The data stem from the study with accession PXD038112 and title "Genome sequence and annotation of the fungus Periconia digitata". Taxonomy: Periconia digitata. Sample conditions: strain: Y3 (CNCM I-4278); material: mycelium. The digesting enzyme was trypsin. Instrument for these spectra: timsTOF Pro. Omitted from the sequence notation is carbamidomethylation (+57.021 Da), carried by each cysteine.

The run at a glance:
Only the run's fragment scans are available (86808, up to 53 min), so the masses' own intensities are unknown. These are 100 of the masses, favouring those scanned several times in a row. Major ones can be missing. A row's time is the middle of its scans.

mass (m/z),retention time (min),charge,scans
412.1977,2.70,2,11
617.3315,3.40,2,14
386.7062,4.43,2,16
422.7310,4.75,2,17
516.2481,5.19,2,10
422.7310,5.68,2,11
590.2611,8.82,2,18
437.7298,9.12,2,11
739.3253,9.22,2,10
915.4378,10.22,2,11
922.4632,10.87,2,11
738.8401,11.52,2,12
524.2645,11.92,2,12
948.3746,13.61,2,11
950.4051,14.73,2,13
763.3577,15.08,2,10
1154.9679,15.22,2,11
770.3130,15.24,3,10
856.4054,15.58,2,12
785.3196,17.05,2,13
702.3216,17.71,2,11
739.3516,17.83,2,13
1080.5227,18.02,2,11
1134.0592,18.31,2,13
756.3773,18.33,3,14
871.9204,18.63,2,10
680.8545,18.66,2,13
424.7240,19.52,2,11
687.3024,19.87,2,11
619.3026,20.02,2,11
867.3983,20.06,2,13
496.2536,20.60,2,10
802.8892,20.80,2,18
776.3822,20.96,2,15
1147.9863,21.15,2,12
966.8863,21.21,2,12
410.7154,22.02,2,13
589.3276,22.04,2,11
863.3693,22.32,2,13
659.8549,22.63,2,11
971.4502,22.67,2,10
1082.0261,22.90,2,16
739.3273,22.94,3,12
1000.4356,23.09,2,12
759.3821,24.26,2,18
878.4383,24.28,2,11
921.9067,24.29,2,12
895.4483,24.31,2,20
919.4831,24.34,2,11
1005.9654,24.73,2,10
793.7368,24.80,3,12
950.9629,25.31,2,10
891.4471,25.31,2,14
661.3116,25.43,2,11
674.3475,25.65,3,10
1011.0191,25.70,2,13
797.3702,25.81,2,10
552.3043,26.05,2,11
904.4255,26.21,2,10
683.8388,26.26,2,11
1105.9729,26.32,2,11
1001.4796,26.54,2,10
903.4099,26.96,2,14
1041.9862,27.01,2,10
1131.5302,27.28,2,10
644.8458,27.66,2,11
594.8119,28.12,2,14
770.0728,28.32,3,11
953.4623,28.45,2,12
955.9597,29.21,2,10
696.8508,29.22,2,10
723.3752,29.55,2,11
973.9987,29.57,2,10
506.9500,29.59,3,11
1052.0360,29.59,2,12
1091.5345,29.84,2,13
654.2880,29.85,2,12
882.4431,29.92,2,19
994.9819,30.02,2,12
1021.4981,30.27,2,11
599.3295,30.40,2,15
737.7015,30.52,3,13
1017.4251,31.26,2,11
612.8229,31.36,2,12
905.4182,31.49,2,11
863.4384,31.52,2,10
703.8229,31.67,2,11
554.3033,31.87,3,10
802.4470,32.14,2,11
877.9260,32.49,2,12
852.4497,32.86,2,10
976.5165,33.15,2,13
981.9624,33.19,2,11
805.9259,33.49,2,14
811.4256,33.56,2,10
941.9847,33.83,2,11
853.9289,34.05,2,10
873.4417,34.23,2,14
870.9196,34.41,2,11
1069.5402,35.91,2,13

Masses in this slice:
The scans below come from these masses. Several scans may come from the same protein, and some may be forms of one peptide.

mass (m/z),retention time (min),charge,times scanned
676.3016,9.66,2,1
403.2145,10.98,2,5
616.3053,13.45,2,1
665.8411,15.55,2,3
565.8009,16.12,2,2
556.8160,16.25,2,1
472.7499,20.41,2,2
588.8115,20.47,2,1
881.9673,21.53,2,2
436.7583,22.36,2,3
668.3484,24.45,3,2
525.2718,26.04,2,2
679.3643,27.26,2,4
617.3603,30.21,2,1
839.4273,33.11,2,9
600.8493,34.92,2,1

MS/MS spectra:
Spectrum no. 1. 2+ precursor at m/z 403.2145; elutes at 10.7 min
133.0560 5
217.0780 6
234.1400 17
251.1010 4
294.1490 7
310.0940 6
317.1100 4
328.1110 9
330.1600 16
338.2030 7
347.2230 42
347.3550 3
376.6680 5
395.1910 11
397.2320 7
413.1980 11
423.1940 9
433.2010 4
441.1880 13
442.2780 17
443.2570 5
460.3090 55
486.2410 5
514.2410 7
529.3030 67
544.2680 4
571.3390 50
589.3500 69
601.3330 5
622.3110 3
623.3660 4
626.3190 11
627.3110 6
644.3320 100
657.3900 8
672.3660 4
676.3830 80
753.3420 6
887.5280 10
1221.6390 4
Call: unassigned

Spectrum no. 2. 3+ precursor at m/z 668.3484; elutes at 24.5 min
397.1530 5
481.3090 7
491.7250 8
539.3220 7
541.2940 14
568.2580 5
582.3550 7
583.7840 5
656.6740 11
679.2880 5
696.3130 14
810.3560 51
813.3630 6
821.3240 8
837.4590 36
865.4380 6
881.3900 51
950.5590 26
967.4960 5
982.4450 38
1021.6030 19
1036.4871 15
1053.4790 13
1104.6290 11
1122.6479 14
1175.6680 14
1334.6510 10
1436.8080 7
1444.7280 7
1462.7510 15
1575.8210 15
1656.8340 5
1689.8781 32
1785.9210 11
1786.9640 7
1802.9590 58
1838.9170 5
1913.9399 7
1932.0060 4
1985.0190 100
Call: AELNIKPALATANQEYEK (99%)
Explained peaks: 491.7250 (y8²⁺); 541.2940 (b5); 568.2580 (y4); 583.7840 (y10²⁺); 679.2880 (y5-NH3); 696.3130 (y5); 810.3560 (y6); 881.3900 (y7); 950.5590 (b9); 982.4450 (y8); 1021.6030 (b10); 1053.4790 (y9); 1104.6290 (b11-H2O); 1122.6479 (b11); 1175.6680 (b12-H2O); 1334.6510 (y12); 1444.7280 (y13-H2O); 1462.7510 (y13); 1575.8210 (y14); 1689.8781 (y15); 1785.9210 (y16-NH3); 1802.9590 (y16); 1838.9170 (b17-H2O); 1932.0060 (y17)

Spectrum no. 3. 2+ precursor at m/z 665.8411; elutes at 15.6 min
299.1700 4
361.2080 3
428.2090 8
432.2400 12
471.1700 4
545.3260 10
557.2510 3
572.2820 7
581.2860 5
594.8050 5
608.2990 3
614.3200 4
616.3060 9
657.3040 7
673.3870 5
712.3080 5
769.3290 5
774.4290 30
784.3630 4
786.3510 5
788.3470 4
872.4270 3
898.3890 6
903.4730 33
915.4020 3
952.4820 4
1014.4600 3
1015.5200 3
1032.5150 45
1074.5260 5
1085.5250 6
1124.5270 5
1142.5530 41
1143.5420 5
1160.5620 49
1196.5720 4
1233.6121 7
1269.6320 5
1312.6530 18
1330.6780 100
Call: VAQEETQLADVK (99%)
Explained peaks: 299.1700 (b3); 361.2080 (y3); 428.2090 (b4); 432.2400 (y4); 545.3260 (y5); 557.2510 (b5); 572.2820 (y10-NH3²⁺); 616.3060 (y11²⁺); 673.3870 (y6); 769.3290 (b7-NH3); 774.4290 (y7); 786.3510 (b7); 903.4730 (y8); 952.4820 (b9-H2O); 1032.5150 (y9); 1085.5250 (b10); 1142.5530 (y10-H2O); 1143.5420 (y10-NH3); 1160.5620 (y10); 1330.6780 (precursor)

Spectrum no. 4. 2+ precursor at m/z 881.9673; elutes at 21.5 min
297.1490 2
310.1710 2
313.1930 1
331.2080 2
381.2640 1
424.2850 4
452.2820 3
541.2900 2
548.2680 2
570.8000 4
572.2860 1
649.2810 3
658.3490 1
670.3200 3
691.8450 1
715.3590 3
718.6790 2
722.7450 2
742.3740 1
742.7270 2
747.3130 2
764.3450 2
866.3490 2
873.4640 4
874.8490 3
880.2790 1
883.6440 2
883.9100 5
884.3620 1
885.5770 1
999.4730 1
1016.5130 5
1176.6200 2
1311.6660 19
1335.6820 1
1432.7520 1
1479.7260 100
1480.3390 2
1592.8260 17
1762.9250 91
Call: GLLPAPAQTQAGAQQPSK (90%)
Explained peaks: 313.1930 (y3-H2O); 424.2850 (a5); 452.2820 (b5); 572.2860 (y11²⁺); 658.3490 (y6); 691.8450 (y14²⁺); 715.3590 (y7); 873.4640 (precursor-NH3²⁺); 1176.6200 (b13); 1311.6660 (y13); 1432.7520 (b15); 1479.7260 (y15); 1592.8260 (y16); 1762.9250 (precursor)

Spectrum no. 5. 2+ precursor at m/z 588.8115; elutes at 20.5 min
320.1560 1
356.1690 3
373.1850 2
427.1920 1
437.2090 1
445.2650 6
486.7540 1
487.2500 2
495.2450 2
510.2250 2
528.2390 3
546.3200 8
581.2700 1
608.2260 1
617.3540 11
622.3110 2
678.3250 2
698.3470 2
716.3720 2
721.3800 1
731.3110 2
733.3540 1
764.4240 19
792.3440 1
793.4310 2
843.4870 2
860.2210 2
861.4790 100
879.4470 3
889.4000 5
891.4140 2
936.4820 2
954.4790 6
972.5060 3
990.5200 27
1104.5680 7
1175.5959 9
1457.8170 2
Call: SVEPFATAVQK (99%)
Explained peaks: 320.1560 (internal FAT); 486.7540 (y9-H2O²⁺); 487.2500 (y9-NH3²⁺); 546.3200 (y5); 617.3540 (y6); 764.4240 (y7); 861.4790 (y8); 972.5060 (y9-H2O); 990.5200 (y9)

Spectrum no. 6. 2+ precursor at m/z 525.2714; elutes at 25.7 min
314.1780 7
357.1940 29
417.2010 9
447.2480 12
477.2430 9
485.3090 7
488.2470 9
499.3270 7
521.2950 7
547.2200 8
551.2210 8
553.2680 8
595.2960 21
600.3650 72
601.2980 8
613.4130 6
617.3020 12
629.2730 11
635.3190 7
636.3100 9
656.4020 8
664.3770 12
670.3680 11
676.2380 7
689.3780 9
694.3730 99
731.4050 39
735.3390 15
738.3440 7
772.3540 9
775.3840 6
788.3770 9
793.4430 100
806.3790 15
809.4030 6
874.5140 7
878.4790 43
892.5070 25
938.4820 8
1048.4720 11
Call: GNFMTLAAKP (99%)
Explained peaks: 357.1940 (y7-H2O²⁺); 488.2470 (y9-NH3²⁺); 499.3270 (y5); 551.2210 (b5); 600.3650 (y6); 731.4050 (y7); 735.3390 (b7); 788.3770 (b8-H2O); 806.3790 (b8); 878.4790 (y8)

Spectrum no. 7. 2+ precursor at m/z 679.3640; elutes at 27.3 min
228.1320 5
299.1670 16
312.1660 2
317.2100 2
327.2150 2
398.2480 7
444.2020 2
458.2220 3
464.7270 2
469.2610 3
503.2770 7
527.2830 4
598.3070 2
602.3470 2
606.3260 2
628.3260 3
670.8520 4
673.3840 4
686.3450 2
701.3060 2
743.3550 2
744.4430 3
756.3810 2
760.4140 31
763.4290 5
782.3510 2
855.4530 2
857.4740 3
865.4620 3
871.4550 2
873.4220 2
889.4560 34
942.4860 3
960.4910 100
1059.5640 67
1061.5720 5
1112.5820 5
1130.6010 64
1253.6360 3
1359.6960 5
Call: NLAVAESAVADGIK (99%)
Explained peaks: 228.1320 (b2); 299.1670 (b3); 317.2100 (y3); 503.2770 (y5); 598.3070 (b6); 602.3470 (y6); 670.8520 (precursor-NH3²⁺); 673.3840 (y7); 756.3810 (b8); 760.4140 (y8); 855.4530 (b9); 871.4550 (y9-H2O); 889.4560 (y9); 942.4860 (y10-H2O); 960.4910 (y10); 1059.5640 (y11); 1112.5820 (y12-H2O); 1130.6010 (y12)

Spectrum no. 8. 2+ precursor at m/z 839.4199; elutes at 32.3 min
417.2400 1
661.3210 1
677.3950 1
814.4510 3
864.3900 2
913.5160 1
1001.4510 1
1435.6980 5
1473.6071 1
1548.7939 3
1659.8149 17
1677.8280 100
Call: ELNTCFVHFINVGK (90%)
Explained peaks: 417.2400 (y4); 677.3950 (y6); 814.4510 (y7); 864.3900 (b7); 913.5160 (y8); 1001.4510 (b8); 1435.6980 (y12); 1548.7939 (y13); 1677.8280 (precursor)

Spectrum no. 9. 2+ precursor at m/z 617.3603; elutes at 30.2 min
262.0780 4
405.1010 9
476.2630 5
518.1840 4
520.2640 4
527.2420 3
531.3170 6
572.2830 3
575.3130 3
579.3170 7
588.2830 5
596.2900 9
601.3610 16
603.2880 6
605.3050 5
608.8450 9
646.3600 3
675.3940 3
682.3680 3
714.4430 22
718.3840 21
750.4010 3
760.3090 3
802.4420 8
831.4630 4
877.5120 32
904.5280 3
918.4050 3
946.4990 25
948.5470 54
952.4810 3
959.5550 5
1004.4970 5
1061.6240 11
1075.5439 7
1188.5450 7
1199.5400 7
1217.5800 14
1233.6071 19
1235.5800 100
Call: TAIAYINLVQK (99%)
Explained peaks: 520.2640 (b5); 531.3170 (y9²⁺); 601.3610 (y5); 608.8450 (precursor-NH3²⁺); 714.4430 (y6); 877.5120 (y7); 948.5470 (y8); 959.5550 (b9); 1061.6240 (y9)

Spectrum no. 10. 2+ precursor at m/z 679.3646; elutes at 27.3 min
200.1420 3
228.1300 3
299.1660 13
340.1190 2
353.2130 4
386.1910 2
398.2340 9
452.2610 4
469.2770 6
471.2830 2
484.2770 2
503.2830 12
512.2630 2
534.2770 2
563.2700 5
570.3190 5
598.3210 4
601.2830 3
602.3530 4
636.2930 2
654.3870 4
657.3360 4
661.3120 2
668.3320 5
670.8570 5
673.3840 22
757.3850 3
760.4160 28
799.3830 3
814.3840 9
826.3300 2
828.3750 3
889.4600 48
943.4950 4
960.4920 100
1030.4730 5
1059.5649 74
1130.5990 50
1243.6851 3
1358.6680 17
The same precursor as scan 7 and at about the same time. Shared peaks include that scan's y5, y6, y7, y8, y9, y10, y11 and y12.
Call: NLAVAESAVADGIK (99%)
Explained peaks: 200.1420 (a2); 228.1300 (b2); 299.1660 (b3); 398.2340 (b4); 469.2770 (b5); 503.2830 (y5); 570.3190 (a6); 598.3210 (b6); 602.3530 (y6); 668.3320 (b7-NH3); 670.8570 (precursor-NH3²⁺); 673.3840 (y7); 760.4160 (y8); 889.4600 (y9); 960.4920 (y10); 1059.5649 (y11); 1130.5990 (y12); 1243.6851 (y13)

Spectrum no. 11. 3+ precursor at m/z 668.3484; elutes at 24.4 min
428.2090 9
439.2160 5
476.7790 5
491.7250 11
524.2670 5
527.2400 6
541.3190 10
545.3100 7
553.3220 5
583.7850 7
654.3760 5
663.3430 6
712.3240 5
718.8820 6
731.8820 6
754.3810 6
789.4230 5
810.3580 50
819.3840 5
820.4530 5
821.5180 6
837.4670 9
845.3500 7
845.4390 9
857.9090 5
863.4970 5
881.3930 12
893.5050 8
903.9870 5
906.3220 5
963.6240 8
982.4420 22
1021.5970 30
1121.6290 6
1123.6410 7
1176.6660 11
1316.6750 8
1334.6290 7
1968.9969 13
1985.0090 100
Same precursor as scan 2 and at about the same time. Shared peaks include that scan's b10, y6, y7, y8, y8²⁺ and y10²⁺.
Call: AELNIKPALATANQEYEK (99%)
Explained peaks: 428.2090 (b4); 439.2160 (y3); 491.7250 (y8²⁺); 524.2670 (b5-NH3); 527.2400 (y9²⁺); 583.7850 (y10²⁺); 731.8820 (y13²⁺); 810.3580 (y6); 820.4530 (b8-NH3); 845.4390 (y15²⁺); 881.3930 (y7); 982.4420 (y8); 1021.5970 (b10); 1176.6660 (b12-NH3)

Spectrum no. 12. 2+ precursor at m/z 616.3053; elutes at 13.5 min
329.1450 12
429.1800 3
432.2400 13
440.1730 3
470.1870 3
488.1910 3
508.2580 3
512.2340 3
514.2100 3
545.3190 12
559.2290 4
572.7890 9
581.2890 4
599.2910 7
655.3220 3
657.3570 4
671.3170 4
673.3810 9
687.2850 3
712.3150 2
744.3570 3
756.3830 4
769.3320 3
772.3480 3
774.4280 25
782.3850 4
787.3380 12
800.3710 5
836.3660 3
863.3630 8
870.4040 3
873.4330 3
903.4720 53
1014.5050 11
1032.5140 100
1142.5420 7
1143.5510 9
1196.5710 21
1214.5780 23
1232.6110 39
Relative to scan 3, this peptide measures about 99.07 Da lighter. The peaks in common include scan 3's y4, y5, y6, y7, y8 and y9. Shifted by that mass: that scan's b4 to 329.1450 (b3 here), b7 to 687.2850 (b6 here).
Call: AQEETQLADVK (99%)
Explained peaks: 329.1450 (b3); 432.2400 (y4); 440.1730 (b4-H2O); 488.1910 (internal QEET); 545.3190 (y5); 559.2290 (b5); 673.3810 (y6); 687.2850 (b6); 774.4280 (y7); 800.3710 (b7); 903.4720 (y8); 1014.5050 (y9-H2O); 1032.5140 (y9); 1142.5420 (y10-H2O); 1143.5510 (y10-NH3)

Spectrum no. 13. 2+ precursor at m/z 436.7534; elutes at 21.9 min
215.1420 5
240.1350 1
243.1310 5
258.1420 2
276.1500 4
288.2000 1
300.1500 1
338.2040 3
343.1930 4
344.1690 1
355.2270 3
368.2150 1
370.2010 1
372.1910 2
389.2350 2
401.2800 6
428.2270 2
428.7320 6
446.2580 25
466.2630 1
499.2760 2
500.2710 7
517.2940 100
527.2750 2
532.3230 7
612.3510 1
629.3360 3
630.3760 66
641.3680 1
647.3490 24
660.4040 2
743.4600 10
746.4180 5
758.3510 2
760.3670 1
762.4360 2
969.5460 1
Call: ELIAGLEK (98%)
Explained peaks: 243.1310 (b2); 258.1420 (y2-H2O); 276.1500 (y2); 300.1500 (internal GLE); 338.2040 (b3-H2O); 389.2350 (y3); 446.2580 (y4); 466.2630 (b5-H2O); 499.2760 (y5-H2O); 500.2710 (y5-NH3); 517.2940 (y5); 630.3760 (y6); 743.4600 (y7)

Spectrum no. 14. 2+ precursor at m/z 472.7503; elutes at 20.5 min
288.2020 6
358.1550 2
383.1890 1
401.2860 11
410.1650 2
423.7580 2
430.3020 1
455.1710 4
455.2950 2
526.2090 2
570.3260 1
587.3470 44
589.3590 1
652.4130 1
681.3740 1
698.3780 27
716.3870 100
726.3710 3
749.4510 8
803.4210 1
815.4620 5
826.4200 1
Call: EVEDAILR (99%)
Explained peaks: 288.2020 (y2); 358.1550 (b3); 401.2860 (y3); 455.1710 (b4-H2O); 455.2950 (y4-NH3); 526.2090 (b5-H2O); 570.3260 (y5-NH3); 587.3470 (y5); 698.3780 (y6-H2O); 716.3870 (y6); 815.4620 (y7)

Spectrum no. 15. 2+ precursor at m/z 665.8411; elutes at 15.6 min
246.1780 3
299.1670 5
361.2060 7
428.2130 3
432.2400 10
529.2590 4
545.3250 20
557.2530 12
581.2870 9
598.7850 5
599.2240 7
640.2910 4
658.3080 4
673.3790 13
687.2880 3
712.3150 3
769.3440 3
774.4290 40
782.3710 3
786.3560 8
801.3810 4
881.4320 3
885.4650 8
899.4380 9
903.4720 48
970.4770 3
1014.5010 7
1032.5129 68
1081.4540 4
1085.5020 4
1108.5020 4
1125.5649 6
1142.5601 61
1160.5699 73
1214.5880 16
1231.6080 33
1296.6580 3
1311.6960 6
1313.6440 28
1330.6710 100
The same precursor as scan 3 and at about the same time. Recurring here: that scan's y3, y4, y5, y6, y7, y8, y9 and y10.
Call: VAQEETQLADVK (99%)
Explained peaks: 246.1780 (y2); 299.1670 (b3); 361.2060 (y3); 428.2130 (b4); 432.2400 (y4); 529.2590 (a5); 545.3250 (y5); 557.2530 (b5); 640.2910 (b6-H2O); 673.3790 (y6); 774.4290 (y7); 786.3560 (b7); 881.4320 (b8-H2O); 885.4650 (y8-H2O); 899.4380 (b8); 903.4720 (y8); 970.4770 (b9); 1014.5010 (y9-H2O); 1032.5129 (y9); 1085.5020 (b10); 1142.5601 (y10-H2O); 1160.5699 (y10); 1214.5880 (y11-NH3); 1231.6080 (y11); 1330.6710 (precursor)

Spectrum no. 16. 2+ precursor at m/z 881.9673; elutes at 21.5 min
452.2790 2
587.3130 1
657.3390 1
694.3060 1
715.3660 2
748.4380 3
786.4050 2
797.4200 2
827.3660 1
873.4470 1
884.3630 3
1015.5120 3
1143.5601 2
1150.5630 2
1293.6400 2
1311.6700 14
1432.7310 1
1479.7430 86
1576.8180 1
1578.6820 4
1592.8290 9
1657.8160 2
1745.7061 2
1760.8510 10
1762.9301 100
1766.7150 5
Same precursor as scan 4 and at about the same time. Recurring here: scan 4's b5, b15, y7, y13, y15 and y16.
Call: GLLPAPAQTQAGAQQPSK (99%)
Explained peaks: 452.2790 (b5); 587.3130 (y5); 715.3660 (y7); 748.4380 (b8); 786.4050 (y8); 873.4470 (precursor-NH3²⁺); 1015.5120 (y10); 1143.5601 (y11); 1293.6400 (y13-H2O); 1311.6700 (y13); 1432.7310 (b15); 1479.7430 (y15); 1592.8290 (y16); 1762.9301 (precursor)

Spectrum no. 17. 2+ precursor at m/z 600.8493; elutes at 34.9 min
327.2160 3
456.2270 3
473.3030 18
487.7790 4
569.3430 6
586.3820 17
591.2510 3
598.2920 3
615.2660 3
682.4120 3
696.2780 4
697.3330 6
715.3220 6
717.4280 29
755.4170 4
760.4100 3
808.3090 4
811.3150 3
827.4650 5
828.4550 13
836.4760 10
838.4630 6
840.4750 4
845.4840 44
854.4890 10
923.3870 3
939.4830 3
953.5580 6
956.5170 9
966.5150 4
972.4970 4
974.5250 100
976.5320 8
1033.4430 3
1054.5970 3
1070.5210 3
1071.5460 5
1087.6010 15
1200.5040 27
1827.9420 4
Call: LLEQMINVIK (99%)
Explained peaks: 473.3030 (y4); 487.7790 (y8²⁺); 586.3820 (y5); 598.2920 (b5-NH3); 717.4280 (y6); 828.4550 (y7-NH3); 845.4840 (y7); 956.5170 (y8-H2O); 974.5250 (y8); 1054.5970 (b9); 1087.6010 (y9)

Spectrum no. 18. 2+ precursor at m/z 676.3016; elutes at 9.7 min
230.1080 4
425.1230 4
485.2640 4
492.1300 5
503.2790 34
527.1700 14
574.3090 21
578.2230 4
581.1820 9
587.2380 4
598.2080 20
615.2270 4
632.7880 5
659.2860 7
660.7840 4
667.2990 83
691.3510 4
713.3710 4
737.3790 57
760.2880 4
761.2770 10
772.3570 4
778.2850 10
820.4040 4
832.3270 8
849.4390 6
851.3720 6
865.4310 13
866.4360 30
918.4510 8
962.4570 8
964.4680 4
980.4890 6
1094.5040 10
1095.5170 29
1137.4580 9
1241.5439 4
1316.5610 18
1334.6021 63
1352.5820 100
Call: QEDNGAYAPTSAK (90%)
Explained peaks: 230.1080 (a2); 485.2640 (y5-H2O); 503.2790 (y5); 527.1700 (b5-NH3); 574.3090 (y6); 587.2380 (a6); 598.2080 (b6-NH3); 615.2270 (b6); 667.2990 (precursor-H2O²⁺); 737.3790 (y7); 760.2880 (b7-H2O); 761.2770 (b7-NH3); 778.2850 (b7); 832.3270 (b8-NH3); 865.4310 (y9); 962.4570 (y10-NH3); 1094.5040 (y11)

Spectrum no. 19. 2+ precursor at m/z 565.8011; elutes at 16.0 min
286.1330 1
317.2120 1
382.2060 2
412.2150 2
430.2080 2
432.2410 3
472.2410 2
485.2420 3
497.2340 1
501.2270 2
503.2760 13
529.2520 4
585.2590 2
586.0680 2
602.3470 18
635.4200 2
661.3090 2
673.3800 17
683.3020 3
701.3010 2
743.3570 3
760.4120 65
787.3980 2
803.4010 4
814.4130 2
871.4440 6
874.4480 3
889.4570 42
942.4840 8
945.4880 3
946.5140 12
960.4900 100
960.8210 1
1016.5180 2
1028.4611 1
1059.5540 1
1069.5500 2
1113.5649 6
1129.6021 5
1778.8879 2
Relative to scan 7, this peptide measures about 227.13 Da lighter. Shared peaks include that scan's y3, y5, y6, y7, y8, y9, y10 and y11. Shifted by that mass: that scan's b8 to 529.2520 (b6 here).
Call: AVAESAVADGIK (99%)
Explained peaks: 317.2120 (y3); 432.2410 (y4); 472.2410 (y10-NH3²⁺); 503.2760 (y5); 529.2520 (b6); 602.3470 (y6); 673.3800 (y7); 760.4120 (y8); 871.4440 (y9-H2O); 889.4570 (y9); 942.4840 (y10-H2O); 960.4900 (y10); 1059.5540 (y11)

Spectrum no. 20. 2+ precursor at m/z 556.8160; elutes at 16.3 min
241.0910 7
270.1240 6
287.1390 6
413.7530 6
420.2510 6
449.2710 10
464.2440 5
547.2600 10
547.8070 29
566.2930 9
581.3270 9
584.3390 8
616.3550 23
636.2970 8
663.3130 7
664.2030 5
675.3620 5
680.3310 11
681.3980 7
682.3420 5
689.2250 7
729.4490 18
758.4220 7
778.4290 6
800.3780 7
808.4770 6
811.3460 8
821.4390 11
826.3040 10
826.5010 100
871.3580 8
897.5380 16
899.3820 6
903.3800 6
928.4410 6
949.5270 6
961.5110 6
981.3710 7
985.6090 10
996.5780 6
Call: QSAPLSSPVVK (90%)
Explained peaks: 287.1390 (b3); 413.7530 (y8²⁺); 449.2710 (y9²⁺); 547.8070 (precursor-H2O²⁺); 566.2930 (b6-H2O); 581.3270 (internal PLSSPV); 616.3550 (y6); 729.4490 (y7); 808.4770 (y8-H2O); 826.5010 (y8); 897.5380 (y9)

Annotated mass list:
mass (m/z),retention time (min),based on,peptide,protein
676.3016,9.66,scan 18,QEDNGAYAPTSAK,CID domain-containing protein (A0A9W4XQY9)
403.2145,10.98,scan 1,unknown,-
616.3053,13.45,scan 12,AQEETQLADVK,CID domain-containing protein (A0A9W4XQY9)
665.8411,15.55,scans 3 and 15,VAQEETQLADVK,CID domain-containing protein (A0A9W4XQY9)
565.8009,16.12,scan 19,AVAESAVADGIK,CID domain-containing protein (A0A9W4XQY9)
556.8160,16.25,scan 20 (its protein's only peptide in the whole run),QSAPLSSPVVK,Uncharacterized protein (A0A9W4UBE9) (rests on one peptide)
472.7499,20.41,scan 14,EVEDAILR,CID domain-containing protein (A0A9W4XQY9)
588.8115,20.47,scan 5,SVEPFATAVQK,CID domain-containing protein (A0A9W4XQY9)
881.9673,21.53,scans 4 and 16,GLLPAPAQTQAGAQQPSK,Mob1/phocein (A0A9W4U2D0)
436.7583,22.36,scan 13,ELIAGLEK,CID domain-containing protein (A0A9W4XQY9)
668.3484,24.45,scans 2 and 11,AELNIKPALATANQEYEK,CID domain-containing protein (A0A9W4XQY9)
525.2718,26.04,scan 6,GNFMTLAAKP,Mob1/phocein (A0A9W4U2D0)
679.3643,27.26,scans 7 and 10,NLAVAESAVADGIK,CID domain-containing protein (A0A9W4XQY9)
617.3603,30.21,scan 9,TAIAYINLVQK,Mob1/phocein (A0A9W4U2D0)
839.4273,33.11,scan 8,ELNTCFVHFINVGK,Mob1/phocein (A0A9W4U2D0)
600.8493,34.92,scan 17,LLEQMINVIK,Mob1/phocein (A0A9W4U2D0)

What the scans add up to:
- Scans 2, 3, 5, 7, 10, 11, 12, 13, 14, 15, 18 and 19: 9 peptides of CID domain-containing protein (PDIGIT_LOCUS14217, A0A9W4XQY9). These scans cover residues 159-187, 211-224, 228-235, 244-255, 267-274 and 381-393 of its 426 residues.
- Scans 4, 6, 8, 9, 16 and 17: 5 peptides of Mob1/phocein (PDIGIT_LOCUS1158, A0A9W4U2D0). These scans cover residues 93-102, 121-130, 169-179, 285-298 and 322-339 of its 354 residues.